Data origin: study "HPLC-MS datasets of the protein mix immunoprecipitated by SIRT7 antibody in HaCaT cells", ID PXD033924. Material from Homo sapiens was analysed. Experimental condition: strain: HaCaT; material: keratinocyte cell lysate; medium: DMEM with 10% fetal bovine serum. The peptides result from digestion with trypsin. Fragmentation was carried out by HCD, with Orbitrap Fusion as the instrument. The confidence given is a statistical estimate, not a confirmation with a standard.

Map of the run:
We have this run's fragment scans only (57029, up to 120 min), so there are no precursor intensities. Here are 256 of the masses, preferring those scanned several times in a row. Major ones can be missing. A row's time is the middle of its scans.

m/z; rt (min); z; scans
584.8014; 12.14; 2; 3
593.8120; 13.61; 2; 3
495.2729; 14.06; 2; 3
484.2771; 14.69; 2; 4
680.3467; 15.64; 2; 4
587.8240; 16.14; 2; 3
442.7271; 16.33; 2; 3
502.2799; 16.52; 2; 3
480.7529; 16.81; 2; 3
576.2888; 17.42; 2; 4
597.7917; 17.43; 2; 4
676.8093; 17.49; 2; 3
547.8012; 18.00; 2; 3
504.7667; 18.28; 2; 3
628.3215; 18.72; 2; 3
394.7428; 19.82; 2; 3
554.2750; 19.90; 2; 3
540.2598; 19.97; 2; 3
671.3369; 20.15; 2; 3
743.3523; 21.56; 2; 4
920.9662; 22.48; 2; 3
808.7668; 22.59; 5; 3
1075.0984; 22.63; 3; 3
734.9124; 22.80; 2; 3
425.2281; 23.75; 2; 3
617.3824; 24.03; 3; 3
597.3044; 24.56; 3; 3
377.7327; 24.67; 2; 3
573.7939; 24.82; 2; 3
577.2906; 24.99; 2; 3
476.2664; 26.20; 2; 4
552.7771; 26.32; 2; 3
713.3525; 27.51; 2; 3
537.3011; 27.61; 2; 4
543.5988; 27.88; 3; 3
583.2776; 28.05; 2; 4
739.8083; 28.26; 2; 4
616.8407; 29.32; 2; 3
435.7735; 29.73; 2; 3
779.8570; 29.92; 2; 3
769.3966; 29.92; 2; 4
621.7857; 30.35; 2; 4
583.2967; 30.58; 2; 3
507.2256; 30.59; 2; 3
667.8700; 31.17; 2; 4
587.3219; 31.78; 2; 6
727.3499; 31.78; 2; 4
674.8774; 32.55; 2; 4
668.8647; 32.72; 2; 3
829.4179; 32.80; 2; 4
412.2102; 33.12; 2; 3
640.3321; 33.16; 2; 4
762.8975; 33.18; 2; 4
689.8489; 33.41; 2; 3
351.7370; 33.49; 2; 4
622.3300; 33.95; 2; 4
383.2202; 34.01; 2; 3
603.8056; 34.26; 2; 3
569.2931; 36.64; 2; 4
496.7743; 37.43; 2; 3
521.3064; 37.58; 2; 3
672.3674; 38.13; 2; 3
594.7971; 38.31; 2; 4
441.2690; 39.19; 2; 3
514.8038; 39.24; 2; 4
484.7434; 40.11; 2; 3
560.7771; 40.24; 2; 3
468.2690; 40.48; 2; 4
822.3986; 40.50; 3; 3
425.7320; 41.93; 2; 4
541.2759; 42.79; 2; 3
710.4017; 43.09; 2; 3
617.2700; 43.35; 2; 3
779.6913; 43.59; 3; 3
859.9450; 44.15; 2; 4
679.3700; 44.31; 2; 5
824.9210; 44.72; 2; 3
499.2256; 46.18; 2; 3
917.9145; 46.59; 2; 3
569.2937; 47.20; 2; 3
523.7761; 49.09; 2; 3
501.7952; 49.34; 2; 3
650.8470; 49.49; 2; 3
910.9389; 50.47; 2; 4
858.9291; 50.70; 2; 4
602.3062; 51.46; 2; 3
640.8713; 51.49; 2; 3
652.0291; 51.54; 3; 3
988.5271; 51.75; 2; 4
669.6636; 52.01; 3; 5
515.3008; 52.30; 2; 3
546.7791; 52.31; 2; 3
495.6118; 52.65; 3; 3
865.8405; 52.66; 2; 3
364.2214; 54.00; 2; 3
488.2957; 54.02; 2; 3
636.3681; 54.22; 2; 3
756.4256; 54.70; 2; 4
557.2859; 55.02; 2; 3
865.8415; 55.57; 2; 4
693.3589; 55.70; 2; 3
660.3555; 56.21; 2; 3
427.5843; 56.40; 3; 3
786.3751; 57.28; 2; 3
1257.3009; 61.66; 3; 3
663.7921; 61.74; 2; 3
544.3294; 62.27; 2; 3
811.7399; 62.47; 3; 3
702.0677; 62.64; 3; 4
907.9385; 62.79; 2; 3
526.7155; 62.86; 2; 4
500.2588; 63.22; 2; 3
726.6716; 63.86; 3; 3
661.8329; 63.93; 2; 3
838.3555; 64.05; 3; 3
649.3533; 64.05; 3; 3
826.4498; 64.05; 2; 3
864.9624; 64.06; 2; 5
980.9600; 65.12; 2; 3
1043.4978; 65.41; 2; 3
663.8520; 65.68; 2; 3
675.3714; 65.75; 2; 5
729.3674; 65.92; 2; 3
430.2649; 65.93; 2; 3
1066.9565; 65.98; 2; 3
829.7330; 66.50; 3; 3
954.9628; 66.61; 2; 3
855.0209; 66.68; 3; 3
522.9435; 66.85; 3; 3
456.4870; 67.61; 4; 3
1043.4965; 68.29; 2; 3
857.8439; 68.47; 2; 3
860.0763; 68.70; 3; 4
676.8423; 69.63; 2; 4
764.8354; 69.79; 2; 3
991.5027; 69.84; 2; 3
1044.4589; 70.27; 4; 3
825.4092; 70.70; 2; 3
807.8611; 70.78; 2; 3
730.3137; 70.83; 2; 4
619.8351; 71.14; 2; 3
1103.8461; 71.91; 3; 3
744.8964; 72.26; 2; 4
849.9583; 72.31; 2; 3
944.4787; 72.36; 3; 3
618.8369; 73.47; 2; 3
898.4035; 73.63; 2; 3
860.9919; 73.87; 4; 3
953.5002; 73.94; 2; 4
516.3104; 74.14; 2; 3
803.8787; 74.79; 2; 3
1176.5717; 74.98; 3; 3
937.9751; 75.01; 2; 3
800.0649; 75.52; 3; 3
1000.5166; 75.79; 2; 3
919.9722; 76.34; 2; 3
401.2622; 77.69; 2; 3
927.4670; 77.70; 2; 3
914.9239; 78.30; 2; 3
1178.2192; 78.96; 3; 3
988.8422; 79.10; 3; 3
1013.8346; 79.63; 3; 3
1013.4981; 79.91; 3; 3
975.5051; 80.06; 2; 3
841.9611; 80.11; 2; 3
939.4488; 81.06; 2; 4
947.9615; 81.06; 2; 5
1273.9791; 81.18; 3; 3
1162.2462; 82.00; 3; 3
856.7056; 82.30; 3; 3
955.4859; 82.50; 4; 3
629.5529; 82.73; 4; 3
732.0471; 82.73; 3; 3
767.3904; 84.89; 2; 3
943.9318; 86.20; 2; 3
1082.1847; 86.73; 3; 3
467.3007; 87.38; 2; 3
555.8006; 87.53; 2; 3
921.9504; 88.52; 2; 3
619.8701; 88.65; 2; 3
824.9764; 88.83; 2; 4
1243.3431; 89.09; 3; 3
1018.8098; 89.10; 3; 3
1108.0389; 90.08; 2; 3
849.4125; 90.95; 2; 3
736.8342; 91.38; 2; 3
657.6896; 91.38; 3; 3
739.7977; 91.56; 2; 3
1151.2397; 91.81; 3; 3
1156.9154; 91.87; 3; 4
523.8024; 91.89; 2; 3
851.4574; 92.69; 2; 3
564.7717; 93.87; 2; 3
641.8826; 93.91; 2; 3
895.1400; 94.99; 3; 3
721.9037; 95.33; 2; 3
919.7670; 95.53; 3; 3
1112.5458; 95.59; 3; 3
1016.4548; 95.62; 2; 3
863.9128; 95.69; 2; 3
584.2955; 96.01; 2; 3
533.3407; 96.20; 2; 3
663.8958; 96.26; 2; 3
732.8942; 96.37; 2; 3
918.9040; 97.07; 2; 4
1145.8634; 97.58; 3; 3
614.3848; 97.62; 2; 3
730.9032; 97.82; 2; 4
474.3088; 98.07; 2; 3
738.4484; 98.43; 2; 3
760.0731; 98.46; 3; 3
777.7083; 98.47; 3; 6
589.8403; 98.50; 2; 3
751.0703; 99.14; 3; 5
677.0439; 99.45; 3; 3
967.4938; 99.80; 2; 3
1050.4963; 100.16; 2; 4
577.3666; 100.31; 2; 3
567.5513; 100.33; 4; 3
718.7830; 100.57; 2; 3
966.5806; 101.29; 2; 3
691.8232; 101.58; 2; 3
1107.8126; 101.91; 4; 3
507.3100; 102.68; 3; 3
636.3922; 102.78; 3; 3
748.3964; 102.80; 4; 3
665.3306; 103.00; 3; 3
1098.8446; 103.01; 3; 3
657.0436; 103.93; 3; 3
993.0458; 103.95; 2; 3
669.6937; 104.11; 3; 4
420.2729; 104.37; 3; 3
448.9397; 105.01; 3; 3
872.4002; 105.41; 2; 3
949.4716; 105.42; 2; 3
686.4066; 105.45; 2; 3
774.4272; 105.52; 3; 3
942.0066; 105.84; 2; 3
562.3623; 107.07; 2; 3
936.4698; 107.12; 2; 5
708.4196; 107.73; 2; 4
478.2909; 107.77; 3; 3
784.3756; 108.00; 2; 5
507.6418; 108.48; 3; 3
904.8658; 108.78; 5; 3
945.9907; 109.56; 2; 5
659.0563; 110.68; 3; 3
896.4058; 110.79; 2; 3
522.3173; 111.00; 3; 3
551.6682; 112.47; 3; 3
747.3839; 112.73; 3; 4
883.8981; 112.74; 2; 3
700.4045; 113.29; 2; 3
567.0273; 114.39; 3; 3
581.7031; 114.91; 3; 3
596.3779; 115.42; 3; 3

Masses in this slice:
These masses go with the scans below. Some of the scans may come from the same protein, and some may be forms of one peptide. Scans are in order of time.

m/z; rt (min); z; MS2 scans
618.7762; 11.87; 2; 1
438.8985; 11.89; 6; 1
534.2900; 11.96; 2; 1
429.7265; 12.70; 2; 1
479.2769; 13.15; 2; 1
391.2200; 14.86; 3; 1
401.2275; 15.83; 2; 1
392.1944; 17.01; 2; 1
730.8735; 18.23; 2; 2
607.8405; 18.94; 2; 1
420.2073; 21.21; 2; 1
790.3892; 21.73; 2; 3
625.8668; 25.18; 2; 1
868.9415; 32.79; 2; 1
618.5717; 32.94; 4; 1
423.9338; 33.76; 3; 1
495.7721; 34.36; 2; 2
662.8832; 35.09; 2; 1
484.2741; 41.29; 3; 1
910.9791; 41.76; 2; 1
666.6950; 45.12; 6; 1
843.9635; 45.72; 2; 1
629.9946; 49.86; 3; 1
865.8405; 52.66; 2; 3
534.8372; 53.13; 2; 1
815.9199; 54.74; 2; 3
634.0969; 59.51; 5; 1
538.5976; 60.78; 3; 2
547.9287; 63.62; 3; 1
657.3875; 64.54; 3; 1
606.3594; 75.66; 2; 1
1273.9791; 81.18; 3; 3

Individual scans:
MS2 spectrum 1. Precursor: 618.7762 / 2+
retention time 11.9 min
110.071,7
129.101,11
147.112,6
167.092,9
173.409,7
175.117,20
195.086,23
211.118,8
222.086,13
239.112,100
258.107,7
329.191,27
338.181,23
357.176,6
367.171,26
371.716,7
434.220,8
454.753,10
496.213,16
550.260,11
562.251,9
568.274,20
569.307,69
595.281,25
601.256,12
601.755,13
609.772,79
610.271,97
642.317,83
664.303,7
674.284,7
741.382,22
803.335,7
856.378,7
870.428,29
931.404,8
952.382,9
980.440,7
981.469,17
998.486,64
Peak annotations: y1 (175.117), y3 (434.220), y7 (952.382), b5 (674.284), b6 (803.335), b7 (931.404), parent-H2O²⁺ (609.772), parent-NH3²⁺ (610.271)
Candidate: QREMEEQMR 0.99

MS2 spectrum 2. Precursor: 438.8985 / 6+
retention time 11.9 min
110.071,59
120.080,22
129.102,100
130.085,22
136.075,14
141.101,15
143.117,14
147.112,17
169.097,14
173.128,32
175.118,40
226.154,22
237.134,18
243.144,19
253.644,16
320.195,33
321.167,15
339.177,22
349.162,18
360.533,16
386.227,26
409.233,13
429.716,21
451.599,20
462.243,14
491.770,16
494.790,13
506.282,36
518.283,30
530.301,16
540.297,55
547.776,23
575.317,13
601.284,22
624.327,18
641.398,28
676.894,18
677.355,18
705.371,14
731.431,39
Peak annotations: y1 (175.118), y3 (409.233), y4 (506.282), y4²⁺ (253.644), y6 (731.431), y9²⁺ (491.770), y10²⁺ (540.297), y10³⁺ (360.533), b3 (243.144), b7 (601.284), b10²⁺ (462.243), b13²⁺ (547.776), int(PGGH) (349.162), immonium H (110.071)
Candidate: GGKM(+15.99)PGGPKPGGGPGLSTPGGHPKPPHR 0.90

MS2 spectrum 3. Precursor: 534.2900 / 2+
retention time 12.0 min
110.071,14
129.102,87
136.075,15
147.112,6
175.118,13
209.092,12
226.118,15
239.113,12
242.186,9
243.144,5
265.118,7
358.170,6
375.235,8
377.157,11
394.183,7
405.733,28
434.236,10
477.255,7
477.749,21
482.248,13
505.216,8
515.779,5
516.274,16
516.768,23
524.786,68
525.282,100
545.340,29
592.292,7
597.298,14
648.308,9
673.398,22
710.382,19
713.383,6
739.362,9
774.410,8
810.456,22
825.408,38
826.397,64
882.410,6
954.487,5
Peak annotations: y1 (147.112), y5 (592.292), y6 (739.362), y7 (826.397), y8 (954.487), y8²⁺ (477.749), b2 (242.186), y1-H2O (129.102), b7-H2O (774.410), parent-H2O²⁺ (525.282)
Candidate: IKSFTTNEK 0.99

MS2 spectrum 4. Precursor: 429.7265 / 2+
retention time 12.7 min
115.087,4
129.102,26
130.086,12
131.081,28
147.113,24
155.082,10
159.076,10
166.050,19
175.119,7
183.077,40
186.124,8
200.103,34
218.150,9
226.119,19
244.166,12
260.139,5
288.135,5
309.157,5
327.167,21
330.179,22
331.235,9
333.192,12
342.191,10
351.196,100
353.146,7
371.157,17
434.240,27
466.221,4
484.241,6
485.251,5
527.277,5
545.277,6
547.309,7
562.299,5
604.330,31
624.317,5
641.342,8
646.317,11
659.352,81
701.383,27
Peak annotations: y1 (147.113), y2 (333.192), y3 (434.240), y4 (562.299), y5 (659.352), y5²⁺ (330.179), b2 (200.103), y1-H2O (129.102), y1-NH3 (130.086), y4-NH3 (545.277), y5-H2O (641.342), b2-NH3 (183.077), int(PQT-H2O) (309.157), int(PQT) (327.167)
Candidate: AQPQTWK 0.99

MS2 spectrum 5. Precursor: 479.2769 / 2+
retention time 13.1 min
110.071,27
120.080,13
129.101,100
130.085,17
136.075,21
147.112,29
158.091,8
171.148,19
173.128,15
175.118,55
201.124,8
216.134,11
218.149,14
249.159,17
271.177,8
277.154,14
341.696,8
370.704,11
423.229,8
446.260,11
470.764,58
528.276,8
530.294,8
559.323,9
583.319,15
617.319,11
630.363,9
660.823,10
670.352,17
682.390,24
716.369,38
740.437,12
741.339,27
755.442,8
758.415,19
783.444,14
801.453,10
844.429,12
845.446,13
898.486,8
Peak annotations: y1 (175.118), y5 (559.323), y7 (801.453), b4 (528.276), b6 (670.352), b7 (783.444), y1-NH3 (158.091), y2-NH3 (271.177), a7 (755.442), parent-NH3²⁺ (470.764)
Candidate: RLEEAALR 0.98

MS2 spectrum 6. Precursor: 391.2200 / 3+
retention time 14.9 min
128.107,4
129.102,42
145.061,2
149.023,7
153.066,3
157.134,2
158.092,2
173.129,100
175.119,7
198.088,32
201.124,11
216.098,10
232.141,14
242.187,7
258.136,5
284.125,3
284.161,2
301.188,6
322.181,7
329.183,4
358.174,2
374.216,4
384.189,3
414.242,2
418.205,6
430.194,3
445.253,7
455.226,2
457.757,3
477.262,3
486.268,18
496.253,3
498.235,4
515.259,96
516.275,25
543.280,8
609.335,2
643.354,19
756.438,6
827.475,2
Peak annotations: y1 (175.119), y2 (232.141), y4 (418.205), y5 (515.259), y5²⁺ (258.136), y6 (643.354), y6²⁺ (322.181), y7 (756.438), y8 (827.475), y8²⁺ (414.242), y9²⁺ (457.757), y10²⁺ (486.268), b2 (201.124), y1-NH3 (158.092), y5-NH3 (498.235), y10-H2O²⁺ (477.262), a2 (173.129), int(GS) (145.061), int(GSA-H2O) (198.088), int(GSA) (216.098), int(LK) (242.187), int(PGE) (284.125), int(LGSA) (329.183)
Candidate: SLGSALKPGEGR 0.99

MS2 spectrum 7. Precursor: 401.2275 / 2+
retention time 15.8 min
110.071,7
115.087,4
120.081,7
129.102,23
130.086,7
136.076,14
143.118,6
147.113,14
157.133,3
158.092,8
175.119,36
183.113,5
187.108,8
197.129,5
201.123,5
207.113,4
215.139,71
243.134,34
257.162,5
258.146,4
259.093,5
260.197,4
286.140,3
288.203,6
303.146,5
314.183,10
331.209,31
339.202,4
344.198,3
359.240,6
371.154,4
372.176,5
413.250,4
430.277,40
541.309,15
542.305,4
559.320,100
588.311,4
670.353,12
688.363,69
Relative to scan 5, this peptide measures about 156.10 Da lighter. Recurring here: scan 5's y1 and y5. Moved by the same mass: that scan's b4 to 372.176 (b3 here).
Peak annotations: y1 (175.119), y2 (288.203), y3 (359.240), y4 (430.277), y5 (559.320), y6 (688.363), b2 (243.134), b3 (372.176), y1-NH3 (158.092), y4-NH3 (413.250), y5-H2O (541.309), y6-H2O (670.353), a2 (215.139), int(EE) (259.093)
Candidate: LEEAALR 0.99

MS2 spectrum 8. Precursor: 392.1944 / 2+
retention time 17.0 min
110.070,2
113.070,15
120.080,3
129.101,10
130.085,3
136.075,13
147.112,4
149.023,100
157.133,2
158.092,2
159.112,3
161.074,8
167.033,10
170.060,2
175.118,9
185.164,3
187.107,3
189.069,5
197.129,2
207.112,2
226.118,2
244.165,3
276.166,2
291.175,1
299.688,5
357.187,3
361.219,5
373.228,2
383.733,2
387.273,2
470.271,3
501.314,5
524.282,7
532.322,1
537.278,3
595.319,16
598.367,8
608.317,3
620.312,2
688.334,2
Peak annotations: y1 (175.118), y3 (361.219), y4 (524.282), y5 (595.319), b2 (189.069), y1-NH3 (158.092), a2 (161.074), immonium Y (136.075)
Candidate: GMAYSVR 0.95

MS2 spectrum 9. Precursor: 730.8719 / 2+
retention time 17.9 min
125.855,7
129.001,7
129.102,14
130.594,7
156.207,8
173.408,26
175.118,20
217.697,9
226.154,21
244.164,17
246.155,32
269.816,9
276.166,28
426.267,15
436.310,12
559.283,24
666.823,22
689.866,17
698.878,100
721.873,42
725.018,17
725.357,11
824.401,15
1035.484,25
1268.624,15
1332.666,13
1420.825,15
Peak annotations: y1 (175.118), y2 (276.166), y5 (559.283), y9 (1035.484), y12 (1332.666), y12²⁺ (666.823), b2 (226.154), b4 (426.267), b12-H2O (1268.624), parent-CH4SO²⁺ (698.878), parent-H2O²⁺ (721.873)
Candidate: KPTVSIM(+15.99)EPGETR 0.99

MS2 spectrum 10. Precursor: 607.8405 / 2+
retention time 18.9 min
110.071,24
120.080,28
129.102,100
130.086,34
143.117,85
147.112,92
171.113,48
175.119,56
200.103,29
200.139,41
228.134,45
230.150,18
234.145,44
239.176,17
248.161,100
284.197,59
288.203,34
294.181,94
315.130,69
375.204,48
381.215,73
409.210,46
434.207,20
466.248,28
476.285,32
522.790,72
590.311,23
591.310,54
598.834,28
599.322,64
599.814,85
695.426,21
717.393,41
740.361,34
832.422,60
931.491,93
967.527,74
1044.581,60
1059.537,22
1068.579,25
Peak annotations: y1 (147.112), y2 (248.161), y6 (717.393), y7 (832.422), y8 (931.491), y8²⁺ (466.248), y9 (1044.581), y9²⁺ (522.790), b2 (171.113), b3 (284.197), b9 (967.527), b10 (1068.579), y1-H2O (129.102), y1-NH3 (130.086), y2-H2O (230.150), a2 (143.117), parent-H2O²⁺ (598.834), parent-NH3²⁺ (599.322)
Candidate: GLLVDRPSETK 0.99

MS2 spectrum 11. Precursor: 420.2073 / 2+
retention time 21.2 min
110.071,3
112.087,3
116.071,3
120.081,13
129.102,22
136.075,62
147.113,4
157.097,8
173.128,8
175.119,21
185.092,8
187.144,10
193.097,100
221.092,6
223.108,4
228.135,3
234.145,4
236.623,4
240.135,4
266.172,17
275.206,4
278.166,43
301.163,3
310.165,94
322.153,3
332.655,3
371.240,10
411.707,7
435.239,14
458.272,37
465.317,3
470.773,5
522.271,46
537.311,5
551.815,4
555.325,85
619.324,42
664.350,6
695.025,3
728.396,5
Peak annotations: y1 (175.119), y2 (322.153), y3 (435.239), y4 (522.271), y5 (619.324), y5²⁺ (310.165), b2 (221.092), y3-CH4SO (371.240), y4-CH4SO (458.272), y5-CH4SO (555.325), y5-CH4SO²⁺ (278.166), y5-H2O²⁺ (301.163), a2 (193.097), int(PS-CO) (157.097), int(PS) (185.092), immonium R-NH3 (112.087), immonium Y (136.075)
Candidate: GYPSLM(+15.99)R 0.99

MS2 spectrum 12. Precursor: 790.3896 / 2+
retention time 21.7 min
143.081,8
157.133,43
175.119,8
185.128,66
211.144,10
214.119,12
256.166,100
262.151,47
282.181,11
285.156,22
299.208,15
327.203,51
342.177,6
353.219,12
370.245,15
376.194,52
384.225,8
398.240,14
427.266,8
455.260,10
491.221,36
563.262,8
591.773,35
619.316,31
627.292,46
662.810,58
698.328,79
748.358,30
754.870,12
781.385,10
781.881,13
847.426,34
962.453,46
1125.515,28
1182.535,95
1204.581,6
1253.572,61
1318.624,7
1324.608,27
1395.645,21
Peak annotations: y1 (175.119), y2 (262.151), y3 (376.194), y12 (1395.645), y12²⁺ (698.328), b2 (185.128), b11 (1204.581), b12 (1318.624), a2 (157.133), parent-H2O²⁺ (781.385), parent-NH3²⁺ (781.881)
Candidate: LAQPLPMAHC[+71.0371]ANSR 0.65

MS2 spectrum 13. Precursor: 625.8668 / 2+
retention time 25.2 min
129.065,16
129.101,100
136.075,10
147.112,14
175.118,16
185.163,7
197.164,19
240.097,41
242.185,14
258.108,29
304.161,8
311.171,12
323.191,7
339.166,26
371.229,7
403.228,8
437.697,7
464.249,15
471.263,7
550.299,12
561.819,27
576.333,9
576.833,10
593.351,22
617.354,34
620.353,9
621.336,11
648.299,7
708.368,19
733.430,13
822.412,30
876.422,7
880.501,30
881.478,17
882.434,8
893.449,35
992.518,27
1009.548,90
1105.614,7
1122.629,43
Peak annotations: y1 (147.112), y4 (464.249), y5 (620.353), y6 (733.430), y7 (880.501), y8 (1009.548), y9 (1122.629), y9²⁺ (561.819), b2 (242.185), b3 (371.229), y1-H2O (129.101), y8-NH3 (992.518), y9-NH3 (1105.614), parent-NH3²⁺ (617.354), immonium Y (136.075)
Candidate: KIEFLRPGYK 0.99
Looks chimeric with: EQVANSAFVER (2+, m/z 625.31): y1 (175.118), b2 (258.108), y2 (304.161), y3 (403.228), y4 (550.299), y5 (621.336), y6 (708.368), y7 (822.412), y8 (893.449)

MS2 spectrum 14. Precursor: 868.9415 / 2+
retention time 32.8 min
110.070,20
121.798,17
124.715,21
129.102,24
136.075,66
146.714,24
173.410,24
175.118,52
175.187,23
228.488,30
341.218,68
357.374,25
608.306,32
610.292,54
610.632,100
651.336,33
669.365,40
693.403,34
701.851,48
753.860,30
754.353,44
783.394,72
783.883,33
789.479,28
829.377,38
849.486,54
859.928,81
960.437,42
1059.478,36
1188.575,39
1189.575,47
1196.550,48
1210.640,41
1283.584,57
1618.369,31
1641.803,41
Peak annotations: y1 (175.118), y7 (829.377), y8 (960.437), y9 (1059.478), y10 (1196.550), y11 (1283.584), b3 (341.218), y5-NH3 (610.292), y13-H2O²⁺ (753.860), y13-NH3²⁺ (754.353), parent-H2O²⁺ (859.928), immonium H (110.070)
Candidate: IVQLSHVMDSHVSER 0.99

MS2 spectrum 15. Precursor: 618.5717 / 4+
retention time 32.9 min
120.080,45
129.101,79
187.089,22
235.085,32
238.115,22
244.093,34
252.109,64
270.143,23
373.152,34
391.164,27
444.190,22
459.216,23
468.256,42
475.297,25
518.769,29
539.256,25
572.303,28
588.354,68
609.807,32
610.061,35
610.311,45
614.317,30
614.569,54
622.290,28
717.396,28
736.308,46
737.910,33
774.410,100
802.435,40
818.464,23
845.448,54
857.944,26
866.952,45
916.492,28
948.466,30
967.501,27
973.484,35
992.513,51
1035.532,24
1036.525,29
Peak annotations: y4 (475.297), y7 (818.464), y13²⁺ (737.910), y14²⁺ (802.435), y15²⁺ (866.952), y16²⁺ (916.492), b2 (252.109), b5 (539.256), y1-H2O (129.101), y15-H2O²⁺ (857.944), b2-NH3 (235.085), b6-H2O (622.290), parent-NH3⁴⁺ (614.317), parent-NH3⁴⁺ iso1 (614.569)
Candidate: NHSTVTVEEAKAEKETELSLQK 0.90
Looks chimeric with: ENFAGEATLQR (2+, m/z 618.30): b2 (244.093), b3 (391.164), y7 (774.410), y8 (845.448), y9 (992.513)

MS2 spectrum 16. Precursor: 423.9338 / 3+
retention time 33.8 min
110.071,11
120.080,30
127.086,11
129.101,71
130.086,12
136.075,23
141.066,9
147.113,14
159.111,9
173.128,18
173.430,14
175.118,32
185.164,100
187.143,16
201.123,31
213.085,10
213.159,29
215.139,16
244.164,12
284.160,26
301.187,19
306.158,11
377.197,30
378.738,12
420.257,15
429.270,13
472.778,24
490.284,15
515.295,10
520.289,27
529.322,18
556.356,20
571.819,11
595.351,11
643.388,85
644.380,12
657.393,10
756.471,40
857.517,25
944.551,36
Peak annotations: y1 (147.113), y5 (556.356), y6 (643.388), y7 (756.471), y7²⁺ (378.738), y8 (857.517), y9 (944.551), y9²⁺ (472.778), y10²⁺ (529.322), b2 (213.159), y1-H2O (129.101), y1-NH3 (130.086), y8-H2O²⁺ (420.257), a2 (185.164), int(LS-CO) (173.128), int(TL-CO) (187.143), int(LS) (201.123), int(TL) (215.139)
Candidate: LVLSTLSGRPVK 0.99

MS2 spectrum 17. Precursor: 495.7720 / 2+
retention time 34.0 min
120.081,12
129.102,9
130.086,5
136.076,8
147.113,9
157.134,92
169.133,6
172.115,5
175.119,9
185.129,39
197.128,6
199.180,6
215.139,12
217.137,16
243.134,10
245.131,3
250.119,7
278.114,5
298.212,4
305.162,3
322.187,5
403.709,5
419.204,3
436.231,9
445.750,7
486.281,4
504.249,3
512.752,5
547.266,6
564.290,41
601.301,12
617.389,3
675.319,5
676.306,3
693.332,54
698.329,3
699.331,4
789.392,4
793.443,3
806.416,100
Peak annotations: y1 (175.119), y2 (322.187), y3 (436.231), y4 (564.290), y5 (693.332), y6 (806.416), y6²⁺ (403.709), b2 (185.129), b3 (298.212), y2-NH3 (305.162), y3-NH3 (419.204), y4-NH3 (547.266), y5-H2O (675.319), y5-NH3 (676.306), y6-NH3 (789.392), a2 (157.134), int(LE-CO) (215.139), int(LE) (243.134), immonium F (120.081)
Candidate: AILEQNFR 0.99

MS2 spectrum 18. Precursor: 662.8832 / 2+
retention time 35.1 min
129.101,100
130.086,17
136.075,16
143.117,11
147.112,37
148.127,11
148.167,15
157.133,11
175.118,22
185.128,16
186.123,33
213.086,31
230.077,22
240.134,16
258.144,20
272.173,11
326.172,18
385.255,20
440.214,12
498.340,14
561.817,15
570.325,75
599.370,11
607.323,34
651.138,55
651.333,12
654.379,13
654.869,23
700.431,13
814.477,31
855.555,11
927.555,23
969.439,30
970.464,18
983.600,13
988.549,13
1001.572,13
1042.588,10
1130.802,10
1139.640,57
Peak annotations: y1 (175.118), y3 (385.255), y4 (498.340), y6 (700.431), y7 (814.477), y8 (927.555), y9 (1042.588), y10 (1139.640), y10²⁺ (570.325), b2 (186.123), b6-H2O (607.323), int(PDL) (326.172), int(PDLN) (440.214)
Candidate: GKPDLNTTLPIR 0.99

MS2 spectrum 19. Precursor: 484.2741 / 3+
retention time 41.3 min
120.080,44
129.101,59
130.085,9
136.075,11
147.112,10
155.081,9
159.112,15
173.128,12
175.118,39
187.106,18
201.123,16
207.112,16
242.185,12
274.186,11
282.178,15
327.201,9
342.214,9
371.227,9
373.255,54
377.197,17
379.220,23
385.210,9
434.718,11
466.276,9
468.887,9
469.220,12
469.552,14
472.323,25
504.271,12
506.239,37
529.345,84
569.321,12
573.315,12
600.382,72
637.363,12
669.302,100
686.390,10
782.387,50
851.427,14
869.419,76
Peak annotations: y1 (175.118), y2 (274.186), y3 (373.255), y4 (472.323), y5 (529.345), y6 (600.382), b2 (242.185), b3 (371.227), b7 (851.427), b6-H2O (686.390), int(AGVV) (327.201), immonium F (120.080)
Candidate: LKEVFSM(+15.99)AGVVVR 0.99
Looks chimeric with: VSIYEAMR (2+, m/z 484.75): b2 (187.106), y3 (377.197), y4 (506.239), y5 (669.302), y6 (782.387), y7 (869.419)

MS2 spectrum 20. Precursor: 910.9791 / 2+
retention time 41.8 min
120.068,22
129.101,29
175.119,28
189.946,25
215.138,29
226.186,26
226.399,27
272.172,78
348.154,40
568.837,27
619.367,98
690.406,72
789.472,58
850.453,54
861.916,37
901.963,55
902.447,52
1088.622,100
Peak annotations: y1 (175.119), y2 (272.172), y5 (619.367), y6 (690.406), y7 (789.472), y10 (1088.622), a2 (215.138)
Candidate: ELSSSTQGELVAPLHPR 0.90

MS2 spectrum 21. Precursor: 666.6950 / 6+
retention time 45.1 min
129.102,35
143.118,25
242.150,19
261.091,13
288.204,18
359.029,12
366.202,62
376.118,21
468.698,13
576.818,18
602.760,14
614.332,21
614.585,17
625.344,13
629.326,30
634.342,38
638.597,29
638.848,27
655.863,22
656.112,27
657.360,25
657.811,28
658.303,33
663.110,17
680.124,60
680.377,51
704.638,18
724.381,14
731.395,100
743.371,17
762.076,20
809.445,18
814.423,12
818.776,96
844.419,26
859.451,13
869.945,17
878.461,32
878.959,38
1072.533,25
Peak annotations: y5 (634.342), y6 (731.395), y6²⁺ (366.202), y7 (859.451), y10²⁺ (576.818), y11²⁺ (625.344), b22³⁺ (818.776), a2 (143.118)
Candidate: GLLVDRPSETKTEEQGIPRPLHPPPPPPVQPPQHPR with an M+1 precursor 0.20; GLLVDRPSETKTEEQ(+0.98)GIPRPLHPPPPPPVQPPQHPR 0.10; GLLVDR(+0.98)PSETKTEEQGIPRPLHPPPPPPVQPPQHPR 0.05

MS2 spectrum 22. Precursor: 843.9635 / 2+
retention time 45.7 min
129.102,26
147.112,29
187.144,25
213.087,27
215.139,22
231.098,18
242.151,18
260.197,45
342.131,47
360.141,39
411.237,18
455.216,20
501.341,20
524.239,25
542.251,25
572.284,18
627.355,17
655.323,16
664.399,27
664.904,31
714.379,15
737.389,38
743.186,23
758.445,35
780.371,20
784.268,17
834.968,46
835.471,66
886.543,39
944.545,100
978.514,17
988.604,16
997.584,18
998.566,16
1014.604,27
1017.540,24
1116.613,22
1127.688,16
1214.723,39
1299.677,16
Peak annotations: y1 (147.112), y2 (260.197), y4 (501.341), y6 (758.445), y7 (886.543), y8 (1014.604), y9 (1127.688), y10 (1214.723), y11²⁺ (664.399), b2 (231.098), b3 (360.141), b11 (1299.677), b12²⁺ (714.379), y1-H2O (129.102), y8-NH3 (997.584), b2-H2O (213.087), b3-H2O (342.131), b4-H2O (455.216), b5-H2O (542.251), b6-H2O (655.323), parent-H2O²⁺ (834.968), int(LQ) (242.151), y11²⁺ iso1 (664.904), parent-H2O²⁺ iso1 (835.471)
Candidate: ETELSLQKEQLQLK 0.99

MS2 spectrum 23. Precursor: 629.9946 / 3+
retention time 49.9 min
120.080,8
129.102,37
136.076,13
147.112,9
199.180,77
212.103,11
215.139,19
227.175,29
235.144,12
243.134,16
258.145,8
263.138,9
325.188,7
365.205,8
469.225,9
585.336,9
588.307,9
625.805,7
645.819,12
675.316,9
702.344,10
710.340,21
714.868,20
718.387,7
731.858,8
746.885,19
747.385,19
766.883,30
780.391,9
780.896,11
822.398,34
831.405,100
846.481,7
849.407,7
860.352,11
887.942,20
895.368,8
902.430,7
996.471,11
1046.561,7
Peak annotations: y1 (147.112), y5 (718.387), y6 (846.481), y8 (1046.561), y9²⁺ (588.307), y10²⁺ (645.819), y11²⁺ (710.340), y12²⁺ (766.883), y13²⁺ (831.405), y14²⁺ (887.942), b2 (227.175), y1-H2O (129.102), y2-H2O (258.145), y13-H2O²⁺ (822.398), a2 (199.180), int(IE-CO) (215.139), int(IE) (243.134)
Candidate: IIEIEDEAEKWQKEK 0.99

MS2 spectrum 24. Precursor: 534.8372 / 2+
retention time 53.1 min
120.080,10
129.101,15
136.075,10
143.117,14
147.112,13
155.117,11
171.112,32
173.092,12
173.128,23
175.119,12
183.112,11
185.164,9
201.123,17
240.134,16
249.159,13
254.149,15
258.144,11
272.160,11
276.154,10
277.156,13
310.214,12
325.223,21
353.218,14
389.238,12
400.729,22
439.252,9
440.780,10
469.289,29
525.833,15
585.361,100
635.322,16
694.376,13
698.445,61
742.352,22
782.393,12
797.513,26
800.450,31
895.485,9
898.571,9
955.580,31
Peak annotations: y1 (147.112), y2 (276.154), y3 (389.238), y5 (585.361), y6 (698.445), y7 (797.513), y8 (898.571), y9 (955.580), b2 (171.112), b3 (272.160), y1-H2O (129.101), y2-H2O (258.144), y8-H2O²⁺ (440.780), y9-H2O²⁺ (469.289), b3-H2O (254.149), b4-H2O (353.218), a2 (143.117), parent-H2O²⁺ (525.833), int(TV-CO) (173.128), int(TV-H2O) (183.112), int(TV) (201.123), int(VLP) (310.214), int(PVIE) (439.252)
Candidate: LGTVLPVIEK 0.99

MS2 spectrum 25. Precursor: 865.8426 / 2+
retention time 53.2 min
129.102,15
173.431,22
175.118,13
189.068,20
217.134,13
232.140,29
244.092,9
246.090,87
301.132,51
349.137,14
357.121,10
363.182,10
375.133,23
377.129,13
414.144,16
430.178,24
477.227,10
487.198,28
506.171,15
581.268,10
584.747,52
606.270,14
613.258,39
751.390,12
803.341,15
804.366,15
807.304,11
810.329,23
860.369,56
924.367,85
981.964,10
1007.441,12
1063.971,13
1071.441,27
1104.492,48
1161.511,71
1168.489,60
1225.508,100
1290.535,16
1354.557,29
Peak annotations: y1 (175.118), y2 (232.140), y3 (363.182), y4 (477.227), y5 (606.270), y7 (810.329), y9 (924.367), y10 (1071.441), y11 (1168.489), y11²⁺ (584.747), y12 (1225.508), y12²⁺ (613.258), y13 (1354.557), b2 (189.068), b3 (246.090), b4 (377.129), b5 (506.171), b8 (807.304), y8-CH4SO (803.341), y9-CH4SO (860.369), y10-CH4SO (1007.441), y11-CH4SO (1104.492), y12-CH4SO (1161.511), a4 (349.137), int(EN) (244.092), int(ENM-H2O) (357.121), int(ENM) (375.133)
Candidate: MGGMEGPFGGGM(+15.99)ENMGR 0.99

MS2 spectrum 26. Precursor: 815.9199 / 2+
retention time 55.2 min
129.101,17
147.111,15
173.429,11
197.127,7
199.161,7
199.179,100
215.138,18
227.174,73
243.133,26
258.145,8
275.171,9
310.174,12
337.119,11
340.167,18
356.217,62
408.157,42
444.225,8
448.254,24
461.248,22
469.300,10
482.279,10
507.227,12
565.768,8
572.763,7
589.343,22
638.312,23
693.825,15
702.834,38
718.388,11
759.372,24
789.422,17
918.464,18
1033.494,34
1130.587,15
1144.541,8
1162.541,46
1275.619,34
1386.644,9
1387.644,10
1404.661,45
Compared with scan 23, the neutral mass is about 257.14 Da lighter. Recurring here: that scan's b2 and y1. Moved by the same mass, divided by the ion's charge: scan 23's y5 to 461.248 (y3 here), y6 to 589.343 (y4 here), y8 to 789.422 (y6 here), y12²⁺ to 638.312 (y10²⁺ here), y13²⁺ to 702.834 (y11²⁺ here).
Peak annotations: y1 (147.111), y2 (275.171), y3 (461.248), y4 (589.343), y5 (718.388), y6 (789.422), y7 (918.464), y8 (1033.494), y9 (1162.541), y10 (1275.619), y10²⁺ (638.312), y11 (1404.661), y11²⁺ (702.834), y12²⁺ (759.372), b2 (227.174), b3 (356.217), b4 (469.300), y1-H2O (129.101), y2-NH3 (258.145), y3-NH3 (444.225), y9-H2O²⁺ (572.763), y11-H2O (1386.644), y11-NH3 (1387.644), y11-H2O²⁺ (693.825), a2 (199.179), int(IE-CO) (215.138), int(IE) (243.133)
Candidate: IIEIEDEAEKWQK 0.99

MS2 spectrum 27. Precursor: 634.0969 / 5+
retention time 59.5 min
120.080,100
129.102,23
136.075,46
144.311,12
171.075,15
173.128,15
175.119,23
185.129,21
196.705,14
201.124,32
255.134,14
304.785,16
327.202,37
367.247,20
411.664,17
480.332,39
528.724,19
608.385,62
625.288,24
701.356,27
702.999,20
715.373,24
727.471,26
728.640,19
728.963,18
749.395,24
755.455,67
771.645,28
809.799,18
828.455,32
Peak annotations: y1 (175.119), y9²⁺ (528.724), y19³⁺ (728.640), y20³⁺ (771.645), b3 (367.247), b4 (480.332), b5 (608.385), b6 (755.455), immonium F (120.080), immonium Y (136.075)
Candidate: RPIIQFVESGDDKNSNYFSM(+15.99)DSMEGKR 0.50; RPIIQFVESGDDKNSNYFSMDSM(+15.99)EGKR 0.35
The fragments leave the site open.

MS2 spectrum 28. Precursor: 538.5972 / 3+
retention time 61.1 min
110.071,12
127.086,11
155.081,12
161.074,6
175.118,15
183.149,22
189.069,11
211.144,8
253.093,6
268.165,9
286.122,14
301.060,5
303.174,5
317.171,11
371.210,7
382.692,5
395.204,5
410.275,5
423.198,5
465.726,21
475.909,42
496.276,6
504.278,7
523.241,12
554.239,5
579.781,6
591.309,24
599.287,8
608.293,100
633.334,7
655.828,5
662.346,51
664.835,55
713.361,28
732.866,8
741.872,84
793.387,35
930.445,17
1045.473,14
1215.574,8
Peak annotations: y1 (175.118), y4 (504.278), y5 (591.309), y6 (662.346), y7 (793.387), y8 (930.445), y8²⁺ (465.726), y9 (1045.473), y9²⁺ (523.241), y10²⁺ (579.781), y11 (1215.574), y11²⁺ (608.293), y12²⁺ (664.835), y13²⁺ (713.361), y13³⁺ (475.909), y14²⁺ (741.872), b2 (189.069), b3 (286.122), y11-H2O²⁺ (599.287), y14-H2O²⁺ (732.866), a2 (161.074), int(GP-CO) (127.086), int(GP) (155.081), int(PL-CO) (183.149), int(PL) (211.144), int(DH) (253.093), int(GPL) (268.165), int(GLDH) (423.198), int(PLGLD) (496.276), int(PLGLDH) (633.334), immonium H (110.071)
Candidate: MGPLGLDHMASSIER 0.99

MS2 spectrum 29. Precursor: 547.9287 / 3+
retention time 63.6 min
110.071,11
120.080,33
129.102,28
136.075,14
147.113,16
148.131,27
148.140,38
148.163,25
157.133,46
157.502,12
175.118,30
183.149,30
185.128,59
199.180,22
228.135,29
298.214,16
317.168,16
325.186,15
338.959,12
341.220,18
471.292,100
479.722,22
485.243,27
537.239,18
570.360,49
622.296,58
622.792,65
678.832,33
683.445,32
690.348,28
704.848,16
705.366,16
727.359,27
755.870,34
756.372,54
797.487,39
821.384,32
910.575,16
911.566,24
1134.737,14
Peak annotations: y1 (175.118), y6 (690.348), y8²⁺ (479.722), y9²⁺ (537.239), y11²⁺ (622.296), y12²⁺ (678.832), y13²⁺ (727.359), y13³⁺ (485.243), y14²⁺ (755.870), b8 (821.384), int(GPLG) (325.186), immonium H (110.071), y11²⁺ iso1 (622.792), y14²⁺ iso1 (756.372)
Candidate: MGPLGLDHMAS(+27.99)SIER 0.45; MGPLGLDHMASS(+27.99)IER 0.45
The fragments leave the site open.

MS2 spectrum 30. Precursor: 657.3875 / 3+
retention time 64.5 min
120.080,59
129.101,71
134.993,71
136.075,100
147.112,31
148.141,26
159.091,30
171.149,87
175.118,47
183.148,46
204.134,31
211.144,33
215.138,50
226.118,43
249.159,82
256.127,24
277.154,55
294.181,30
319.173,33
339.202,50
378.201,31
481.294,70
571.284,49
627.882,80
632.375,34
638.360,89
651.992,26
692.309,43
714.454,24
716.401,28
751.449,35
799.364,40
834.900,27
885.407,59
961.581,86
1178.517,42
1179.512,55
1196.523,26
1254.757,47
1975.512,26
Peak annotations: y1 (147.112), y5 (638.360), y6 (751.449), y8 (961.581), y8²⁺ (481.294), y11 (1254.757), y11²⁺ (627.882), b2 (277.154), b3 (378.201), b6 (716.401), y1-H2O (129.101), a2 (249.159), int(PPV) (294.181), int(PQL) (339.202), int(PQLPPV) (632.375), immonium Y (136.075)
Candidate: YLTPQLPPVPIIPEHKK 0.90

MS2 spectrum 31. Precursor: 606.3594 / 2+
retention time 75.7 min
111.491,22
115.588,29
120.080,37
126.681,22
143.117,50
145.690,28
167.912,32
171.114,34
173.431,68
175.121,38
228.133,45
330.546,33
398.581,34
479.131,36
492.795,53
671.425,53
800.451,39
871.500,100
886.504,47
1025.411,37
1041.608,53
Peak annotations: y1 (175.121), y7 (671.425), y8 (800.451), y9 (871.500), y10²⁺ (492.795), y11 (1041.608), b2 (171.114), b3 (228.133), a2 (143.117)
Candidate: AVGLAEAALGLAR 0.99

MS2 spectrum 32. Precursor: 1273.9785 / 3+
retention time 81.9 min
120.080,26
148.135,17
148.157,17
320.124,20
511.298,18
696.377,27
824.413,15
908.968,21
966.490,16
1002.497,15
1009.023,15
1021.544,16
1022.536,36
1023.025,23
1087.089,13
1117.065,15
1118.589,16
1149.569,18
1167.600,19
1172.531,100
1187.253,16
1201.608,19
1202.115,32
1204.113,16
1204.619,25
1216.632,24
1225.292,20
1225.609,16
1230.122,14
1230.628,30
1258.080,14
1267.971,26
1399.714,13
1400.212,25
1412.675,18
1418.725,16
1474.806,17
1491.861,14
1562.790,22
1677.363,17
Peak annotations: y4 (511.298), y6 (696.377), y9 (1021.544), y14 (1418.725), y21²⁺ (1002.497), y25²⁺ (1204.619), y33²⁺ (1677.363), y34³⁺ (1167.600), y35³⁺ (1216.632), b3 (320.124), b12 (1412.675), b16²⁺ (908.968), b19²⁺ (1022.536), b23²⁺ (1201.608), b24²⁺ (1230.122), b28²⁺ (1400.212), b31²⁺ (1562.790), parent-H2O³⁺ (1267.971), immonium F (120.080), b23²⁺ iso1 (1202.115), b24²⁺ iso1 (1230.628)
Candidate: GDFFPPERPQQLPHGLGGIGMGLGPGGQ(+0.98)PIDANHLNK 0.25; GDFFPPERPQQLPHGLGGIGMGLGPGGQPIDAN(+0.98)HLNK 0.20; GDFFPPERPQQLPHGLGGIGMGLGPGGQPIDANHLNK with an M+1 precursor 0.20; GDFFPPERPQ(+0.98)QLPHGLGGIGMGLGPGGQPIDANHLNK 0.05

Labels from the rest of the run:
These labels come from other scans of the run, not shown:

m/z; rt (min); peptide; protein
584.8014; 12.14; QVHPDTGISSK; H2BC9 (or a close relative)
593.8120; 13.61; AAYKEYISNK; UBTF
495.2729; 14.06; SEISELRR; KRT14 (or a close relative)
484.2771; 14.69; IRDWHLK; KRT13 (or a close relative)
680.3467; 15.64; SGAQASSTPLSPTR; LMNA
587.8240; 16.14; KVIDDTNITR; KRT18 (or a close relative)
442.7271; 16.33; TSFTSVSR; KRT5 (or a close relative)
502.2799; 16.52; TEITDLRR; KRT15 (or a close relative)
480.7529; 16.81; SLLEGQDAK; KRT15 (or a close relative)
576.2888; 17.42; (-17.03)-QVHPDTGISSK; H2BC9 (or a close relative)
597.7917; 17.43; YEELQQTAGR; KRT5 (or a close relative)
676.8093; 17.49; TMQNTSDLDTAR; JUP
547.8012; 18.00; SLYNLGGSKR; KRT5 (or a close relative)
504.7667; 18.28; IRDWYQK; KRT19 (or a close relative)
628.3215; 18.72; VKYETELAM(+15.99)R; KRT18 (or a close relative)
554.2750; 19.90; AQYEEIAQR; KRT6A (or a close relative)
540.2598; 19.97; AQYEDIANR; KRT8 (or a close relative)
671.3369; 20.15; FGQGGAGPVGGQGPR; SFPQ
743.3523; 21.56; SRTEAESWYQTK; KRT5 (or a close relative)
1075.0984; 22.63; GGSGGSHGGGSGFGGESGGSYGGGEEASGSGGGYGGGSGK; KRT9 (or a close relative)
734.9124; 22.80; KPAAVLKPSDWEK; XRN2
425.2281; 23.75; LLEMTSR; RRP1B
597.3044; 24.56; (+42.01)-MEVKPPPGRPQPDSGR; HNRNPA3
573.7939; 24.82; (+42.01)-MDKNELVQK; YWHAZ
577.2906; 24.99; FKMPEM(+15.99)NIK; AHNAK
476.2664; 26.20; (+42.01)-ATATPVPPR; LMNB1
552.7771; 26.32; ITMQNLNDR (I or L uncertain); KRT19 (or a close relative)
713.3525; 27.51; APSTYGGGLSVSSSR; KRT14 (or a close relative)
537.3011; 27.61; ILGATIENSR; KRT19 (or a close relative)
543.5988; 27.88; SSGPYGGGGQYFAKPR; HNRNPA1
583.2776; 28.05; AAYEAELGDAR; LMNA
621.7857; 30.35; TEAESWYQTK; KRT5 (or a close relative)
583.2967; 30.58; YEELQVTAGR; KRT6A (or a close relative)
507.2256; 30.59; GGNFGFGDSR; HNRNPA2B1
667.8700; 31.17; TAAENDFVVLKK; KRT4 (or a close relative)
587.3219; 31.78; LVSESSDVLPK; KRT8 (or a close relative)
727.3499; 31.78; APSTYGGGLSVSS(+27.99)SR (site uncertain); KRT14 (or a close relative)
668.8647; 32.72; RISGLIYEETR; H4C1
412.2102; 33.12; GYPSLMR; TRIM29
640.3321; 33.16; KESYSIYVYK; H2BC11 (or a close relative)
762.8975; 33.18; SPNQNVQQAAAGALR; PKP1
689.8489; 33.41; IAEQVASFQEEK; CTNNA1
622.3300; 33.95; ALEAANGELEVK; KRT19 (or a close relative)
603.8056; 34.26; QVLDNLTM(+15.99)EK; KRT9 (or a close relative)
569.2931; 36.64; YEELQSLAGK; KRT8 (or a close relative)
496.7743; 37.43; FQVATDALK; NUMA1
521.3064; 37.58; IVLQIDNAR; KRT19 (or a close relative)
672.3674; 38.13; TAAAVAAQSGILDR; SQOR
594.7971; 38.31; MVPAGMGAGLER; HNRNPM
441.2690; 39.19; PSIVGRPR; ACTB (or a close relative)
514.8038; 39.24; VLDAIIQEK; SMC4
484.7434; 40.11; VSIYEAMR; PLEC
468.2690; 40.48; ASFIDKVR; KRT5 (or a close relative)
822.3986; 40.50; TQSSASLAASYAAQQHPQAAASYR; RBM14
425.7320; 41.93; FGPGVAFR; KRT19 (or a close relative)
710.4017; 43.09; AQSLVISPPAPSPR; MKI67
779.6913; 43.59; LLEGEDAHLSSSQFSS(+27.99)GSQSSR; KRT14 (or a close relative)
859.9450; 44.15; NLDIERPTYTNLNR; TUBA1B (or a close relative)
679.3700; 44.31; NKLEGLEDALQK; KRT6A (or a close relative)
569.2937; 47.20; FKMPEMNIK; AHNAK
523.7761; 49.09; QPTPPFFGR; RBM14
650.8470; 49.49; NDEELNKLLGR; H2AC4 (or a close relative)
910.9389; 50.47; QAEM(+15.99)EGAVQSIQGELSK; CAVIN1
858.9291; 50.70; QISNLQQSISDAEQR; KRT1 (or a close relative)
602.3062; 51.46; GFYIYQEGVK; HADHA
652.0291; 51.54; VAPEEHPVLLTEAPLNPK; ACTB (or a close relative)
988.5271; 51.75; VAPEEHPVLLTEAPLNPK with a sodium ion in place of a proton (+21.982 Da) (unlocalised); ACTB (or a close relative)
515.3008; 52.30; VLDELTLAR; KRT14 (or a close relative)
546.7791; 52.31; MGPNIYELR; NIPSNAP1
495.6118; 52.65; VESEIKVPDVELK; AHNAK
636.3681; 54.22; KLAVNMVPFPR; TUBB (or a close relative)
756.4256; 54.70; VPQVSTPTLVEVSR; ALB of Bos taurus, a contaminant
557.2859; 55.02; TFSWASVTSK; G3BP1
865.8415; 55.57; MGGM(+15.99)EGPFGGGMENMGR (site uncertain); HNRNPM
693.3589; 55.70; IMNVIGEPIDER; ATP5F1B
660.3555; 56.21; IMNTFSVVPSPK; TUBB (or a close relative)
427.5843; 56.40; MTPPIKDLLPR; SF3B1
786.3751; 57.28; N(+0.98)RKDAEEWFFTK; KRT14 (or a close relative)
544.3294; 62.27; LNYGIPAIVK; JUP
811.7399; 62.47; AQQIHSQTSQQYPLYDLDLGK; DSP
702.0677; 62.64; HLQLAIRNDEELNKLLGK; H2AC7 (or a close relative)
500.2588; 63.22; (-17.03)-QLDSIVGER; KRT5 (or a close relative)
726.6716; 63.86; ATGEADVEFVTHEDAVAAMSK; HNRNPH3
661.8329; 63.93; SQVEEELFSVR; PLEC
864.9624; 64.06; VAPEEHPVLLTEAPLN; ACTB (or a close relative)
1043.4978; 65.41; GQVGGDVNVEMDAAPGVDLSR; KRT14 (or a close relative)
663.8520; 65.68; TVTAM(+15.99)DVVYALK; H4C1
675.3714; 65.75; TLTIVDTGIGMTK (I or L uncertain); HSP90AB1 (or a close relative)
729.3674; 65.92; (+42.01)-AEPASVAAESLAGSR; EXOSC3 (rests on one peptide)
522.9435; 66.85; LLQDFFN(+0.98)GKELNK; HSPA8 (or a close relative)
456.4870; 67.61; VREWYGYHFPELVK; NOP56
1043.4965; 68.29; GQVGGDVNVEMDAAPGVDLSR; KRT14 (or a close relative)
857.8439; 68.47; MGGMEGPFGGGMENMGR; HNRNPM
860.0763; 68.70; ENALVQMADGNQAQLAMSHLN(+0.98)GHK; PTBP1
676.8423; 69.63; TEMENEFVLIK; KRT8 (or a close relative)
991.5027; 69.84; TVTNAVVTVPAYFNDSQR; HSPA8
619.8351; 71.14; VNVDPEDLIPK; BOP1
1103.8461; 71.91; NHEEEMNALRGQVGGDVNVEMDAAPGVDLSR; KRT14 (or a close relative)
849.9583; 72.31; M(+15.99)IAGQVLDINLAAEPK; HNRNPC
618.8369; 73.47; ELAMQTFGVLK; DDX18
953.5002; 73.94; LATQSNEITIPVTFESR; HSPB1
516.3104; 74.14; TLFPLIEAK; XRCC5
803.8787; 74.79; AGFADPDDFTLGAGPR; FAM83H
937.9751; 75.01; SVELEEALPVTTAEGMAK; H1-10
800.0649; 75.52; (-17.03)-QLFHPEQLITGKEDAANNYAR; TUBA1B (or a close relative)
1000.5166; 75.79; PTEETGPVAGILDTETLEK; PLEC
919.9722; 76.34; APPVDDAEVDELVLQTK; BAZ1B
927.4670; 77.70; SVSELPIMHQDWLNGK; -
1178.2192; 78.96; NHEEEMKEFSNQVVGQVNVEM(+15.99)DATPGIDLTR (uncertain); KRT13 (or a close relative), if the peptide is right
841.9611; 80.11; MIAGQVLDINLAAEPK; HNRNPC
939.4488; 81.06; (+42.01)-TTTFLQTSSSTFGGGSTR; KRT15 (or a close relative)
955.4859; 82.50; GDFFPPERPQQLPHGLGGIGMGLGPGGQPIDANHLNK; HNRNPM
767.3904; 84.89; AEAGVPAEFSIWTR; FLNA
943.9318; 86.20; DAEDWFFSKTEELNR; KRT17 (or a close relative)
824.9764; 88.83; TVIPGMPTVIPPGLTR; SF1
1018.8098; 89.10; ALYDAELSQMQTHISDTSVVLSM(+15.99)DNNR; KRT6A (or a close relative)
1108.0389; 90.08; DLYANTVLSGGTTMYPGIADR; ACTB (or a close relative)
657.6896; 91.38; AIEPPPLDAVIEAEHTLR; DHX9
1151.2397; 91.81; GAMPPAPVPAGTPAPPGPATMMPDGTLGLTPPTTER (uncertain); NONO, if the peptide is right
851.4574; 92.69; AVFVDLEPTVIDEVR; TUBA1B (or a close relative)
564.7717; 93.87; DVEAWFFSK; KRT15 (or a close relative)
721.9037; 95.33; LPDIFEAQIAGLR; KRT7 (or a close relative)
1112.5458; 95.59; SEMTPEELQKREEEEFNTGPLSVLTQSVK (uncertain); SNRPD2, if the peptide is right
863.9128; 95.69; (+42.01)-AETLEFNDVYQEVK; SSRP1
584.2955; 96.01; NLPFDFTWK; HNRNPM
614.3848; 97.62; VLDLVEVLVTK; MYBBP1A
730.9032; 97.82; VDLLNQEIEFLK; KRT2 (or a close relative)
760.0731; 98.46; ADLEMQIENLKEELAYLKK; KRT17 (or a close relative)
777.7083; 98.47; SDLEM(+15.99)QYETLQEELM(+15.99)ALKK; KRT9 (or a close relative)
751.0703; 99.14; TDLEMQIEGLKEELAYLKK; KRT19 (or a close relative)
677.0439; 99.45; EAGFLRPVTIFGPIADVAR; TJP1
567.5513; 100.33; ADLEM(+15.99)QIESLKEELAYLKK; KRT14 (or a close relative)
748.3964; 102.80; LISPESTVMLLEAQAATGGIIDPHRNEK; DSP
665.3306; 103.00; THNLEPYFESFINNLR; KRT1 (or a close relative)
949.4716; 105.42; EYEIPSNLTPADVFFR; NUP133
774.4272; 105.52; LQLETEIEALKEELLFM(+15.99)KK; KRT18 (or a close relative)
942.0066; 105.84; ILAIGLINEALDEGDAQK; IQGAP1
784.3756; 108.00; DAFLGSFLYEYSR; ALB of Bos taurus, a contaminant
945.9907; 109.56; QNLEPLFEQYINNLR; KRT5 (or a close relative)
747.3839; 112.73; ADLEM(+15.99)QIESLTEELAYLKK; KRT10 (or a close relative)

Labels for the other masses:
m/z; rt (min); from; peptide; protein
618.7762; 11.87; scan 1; QREMEEQMR; SFPQ
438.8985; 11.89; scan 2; GGKM(+15.99)PGGPKPGGGPGLSTPGGHPKPPHR; SFPQ
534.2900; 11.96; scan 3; IKSFTTNEK; TRIM29
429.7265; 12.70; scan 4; AQPQTWK; TRIM29
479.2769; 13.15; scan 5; RLEEAALR; CCDC47
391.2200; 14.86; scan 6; SLGSALKPGEGR; TRIM29
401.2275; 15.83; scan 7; LEEAALR; CCDC47 (or a close relative)
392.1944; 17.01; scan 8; GMAYSVR; RCL1
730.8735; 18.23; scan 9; KPTVSIM(+15.99)EPGETR; TRIM29
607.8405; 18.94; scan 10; GLLVDRPSETK; ACIN1
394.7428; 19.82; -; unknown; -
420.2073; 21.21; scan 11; GYPSLM(+15.99)R; TRIM29
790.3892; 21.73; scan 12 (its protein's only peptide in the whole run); LAQPLPMAHC[+71.0371]ANSR (uncertain); MAEA, if the peptide is right (rests on one peptide)
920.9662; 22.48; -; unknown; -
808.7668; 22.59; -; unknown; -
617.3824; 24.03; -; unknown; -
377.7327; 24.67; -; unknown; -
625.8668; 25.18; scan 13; KIEFLRPGYK; UTP20
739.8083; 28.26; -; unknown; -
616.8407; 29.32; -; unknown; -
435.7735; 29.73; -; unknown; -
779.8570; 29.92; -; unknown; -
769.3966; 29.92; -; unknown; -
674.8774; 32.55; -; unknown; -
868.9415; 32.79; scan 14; IVQLSHVMDSHVSER; PLEKHG3
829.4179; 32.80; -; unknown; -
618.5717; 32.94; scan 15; NHSTVTVEEAKAEKETELSLQK; TRIM29
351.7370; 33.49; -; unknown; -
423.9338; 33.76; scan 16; LVLSTLSGRPVK; RCL1
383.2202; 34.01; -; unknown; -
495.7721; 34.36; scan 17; AILEQNFR; TRIM29
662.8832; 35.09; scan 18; GKPDLNTTLPIR; MBD2
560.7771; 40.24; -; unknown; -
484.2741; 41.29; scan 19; LKEVFSM(+15.99)AGVVVR; HNRNPM
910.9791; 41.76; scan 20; ELSSSTQGELVAPLHPR; PLEKHG3
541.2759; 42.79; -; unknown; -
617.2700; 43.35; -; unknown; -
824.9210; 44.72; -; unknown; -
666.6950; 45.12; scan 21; GLLVDRPSETKTEEQGIPRPLHPPPPPPVQPPQHPR with an M+1 precursor (only a guess); ACIN1, if the peptide is right
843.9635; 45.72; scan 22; ETELSLQKEQLQLK; TRIM29
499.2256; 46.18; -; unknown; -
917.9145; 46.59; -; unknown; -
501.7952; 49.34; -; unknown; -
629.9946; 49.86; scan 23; IIEIEDEAEKWQKEK; TRIM29
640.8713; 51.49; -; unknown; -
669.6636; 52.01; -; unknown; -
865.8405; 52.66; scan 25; MGGMEGPFGGGM(+15.99)ENMGR; HNRNPM
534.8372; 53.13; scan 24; LGTVLPVIEK; UTP20
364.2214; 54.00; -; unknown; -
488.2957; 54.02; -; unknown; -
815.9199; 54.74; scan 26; IIEIEDEAEKWQK; TRIM29
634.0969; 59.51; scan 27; RPIIQFVESGDDKNSNYFSM(+15.99)DSMEGKR (site uncertain); TRIM29
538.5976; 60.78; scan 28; MGPLGLDHMASSIER; HNRNPM
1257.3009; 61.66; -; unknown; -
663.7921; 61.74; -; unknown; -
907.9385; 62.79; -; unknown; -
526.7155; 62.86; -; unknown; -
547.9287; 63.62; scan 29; MGPLGLDHMAS(+27.99)SIER (site uncertain); HNRNPM
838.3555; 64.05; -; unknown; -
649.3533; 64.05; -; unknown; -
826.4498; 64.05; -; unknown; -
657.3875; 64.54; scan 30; YLTPQLPPVPIIPEHKK; KLF5
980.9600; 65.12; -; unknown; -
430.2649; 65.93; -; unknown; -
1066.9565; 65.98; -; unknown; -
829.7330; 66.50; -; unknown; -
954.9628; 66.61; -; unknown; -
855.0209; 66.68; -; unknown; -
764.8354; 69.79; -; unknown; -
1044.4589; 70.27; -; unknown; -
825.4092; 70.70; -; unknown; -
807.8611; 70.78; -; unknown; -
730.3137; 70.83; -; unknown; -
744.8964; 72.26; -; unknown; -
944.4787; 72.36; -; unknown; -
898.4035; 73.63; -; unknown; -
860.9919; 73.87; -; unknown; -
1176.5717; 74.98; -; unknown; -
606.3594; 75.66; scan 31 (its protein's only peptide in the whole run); AVGLAEAALGLAR; C14orf93 (rests on one peptide)
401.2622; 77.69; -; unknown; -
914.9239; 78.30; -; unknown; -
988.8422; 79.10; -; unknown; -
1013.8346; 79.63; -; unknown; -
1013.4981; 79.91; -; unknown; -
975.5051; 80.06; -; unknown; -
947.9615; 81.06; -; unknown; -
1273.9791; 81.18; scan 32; GDFFPPERPQQLPHGLGGIGMGLGPGGQ(+0.98)PIDANHLNK (only a guess); HNRNPM, if the peptide is right
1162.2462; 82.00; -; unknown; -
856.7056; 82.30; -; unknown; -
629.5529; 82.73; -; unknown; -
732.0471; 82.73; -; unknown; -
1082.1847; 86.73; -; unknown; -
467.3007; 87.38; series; probably a PEG-type polymer or detergent, one of a series with steps of C2H4O; -
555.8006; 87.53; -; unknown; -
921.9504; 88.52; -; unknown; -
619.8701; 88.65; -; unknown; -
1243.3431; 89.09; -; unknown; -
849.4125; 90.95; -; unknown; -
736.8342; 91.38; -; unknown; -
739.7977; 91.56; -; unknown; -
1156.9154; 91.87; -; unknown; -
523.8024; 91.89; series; probably a PEG-type polymer or detergent, one of a series with steps of C2H4O; -
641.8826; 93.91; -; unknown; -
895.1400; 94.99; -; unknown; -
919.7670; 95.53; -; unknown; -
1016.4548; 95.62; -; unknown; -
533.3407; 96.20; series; probably a PEG-type polymer or detergent, one of a series with steps of C2H4O; -
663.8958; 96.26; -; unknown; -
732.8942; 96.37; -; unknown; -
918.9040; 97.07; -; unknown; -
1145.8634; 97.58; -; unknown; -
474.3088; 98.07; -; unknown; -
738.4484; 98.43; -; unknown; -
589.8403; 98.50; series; probably a PEG-type polymer or detergent, one of a series with steps of C2H4O; -
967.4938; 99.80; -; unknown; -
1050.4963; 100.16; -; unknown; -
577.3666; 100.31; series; probably a PEG-type polymer or detergent, one of a series with steps of C2H4O; -
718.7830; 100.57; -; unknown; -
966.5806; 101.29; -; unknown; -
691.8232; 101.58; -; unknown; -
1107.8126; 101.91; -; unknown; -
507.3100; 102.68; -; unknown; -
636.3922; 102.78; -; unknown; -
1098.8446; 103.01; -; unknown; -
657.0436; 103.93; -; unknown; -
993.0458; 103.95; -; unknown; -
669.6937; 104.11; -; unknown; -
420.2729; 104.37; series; probably a PEG-type polymer or detergent, one of a series with steps of C2H4O; -
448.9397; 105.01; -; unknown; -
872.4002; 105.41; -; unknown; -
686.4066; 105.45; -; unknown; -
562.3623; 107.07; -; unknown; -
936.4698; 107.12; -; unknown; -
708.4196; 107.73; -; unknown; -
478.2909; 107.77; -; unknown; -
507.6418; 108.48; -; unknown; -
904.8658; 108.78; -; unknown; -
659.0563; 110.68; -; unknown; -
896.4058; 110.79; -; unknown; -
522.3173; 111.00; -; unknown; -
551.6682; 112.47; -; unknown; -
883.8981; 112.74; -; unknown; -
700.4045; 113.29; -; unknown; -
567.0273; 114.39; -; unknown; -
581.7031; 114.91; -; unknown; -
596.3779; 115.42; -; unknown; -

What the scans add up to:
- Scans 1 and 2: 2 peptides of Splicing factor, proline- and glutamine-rich (SFPQ, P23246). These scans cover residues 209-236 and 582-590 of its 707 residues.
- Scans 3, 4, 6, 9, 11, 15, 17, 22, 23, 26 and 27: 11 peptides of Tripartite motif-containing protein 29 (TRIM29, Q14134). These scans cover residues 55-66, 77-103, 137-149, 254-296, 299-315, 543-549 and 555-561 of its 588 residues.
- Scans 5 and 7: 2 peptides of PAT complex subunit CCDC47 (CCDC47, Q96A33). These scans cover residues 455-462 of its 483 residues. 1 of the peptides could also come from a close relative.
- Scans 8 and 16: 2 peptides of RNA 3'-terminal phosphate cyclase-like protein (RCL1, Q9Y2P8). These scans cover residues 20-31 and 193-199 of its 373 residues.
- Scans 13 and 24: 2 peptides of Small subunit processome component 20 homolog (UTP20, O75691). These scans cover residues 2403-2412 and 2760-2769 of its 2785 residues.
- Scans 14 and 20: 2 peptides of Pleckstrin homology domain-containing family G member 3 (PLEKHG3, A1L390). These scans cover residues 890-921 of its 1219 residues.
- Scans 19, 25, 28 and 29: 3 peptides of Heterogeneous nuclear ribonucleoprotein M (HNRNPM, P52272). These scans cover residues 220-232, 346-362 and 457-471 of its 730 residues. Scan 32 may belong here too.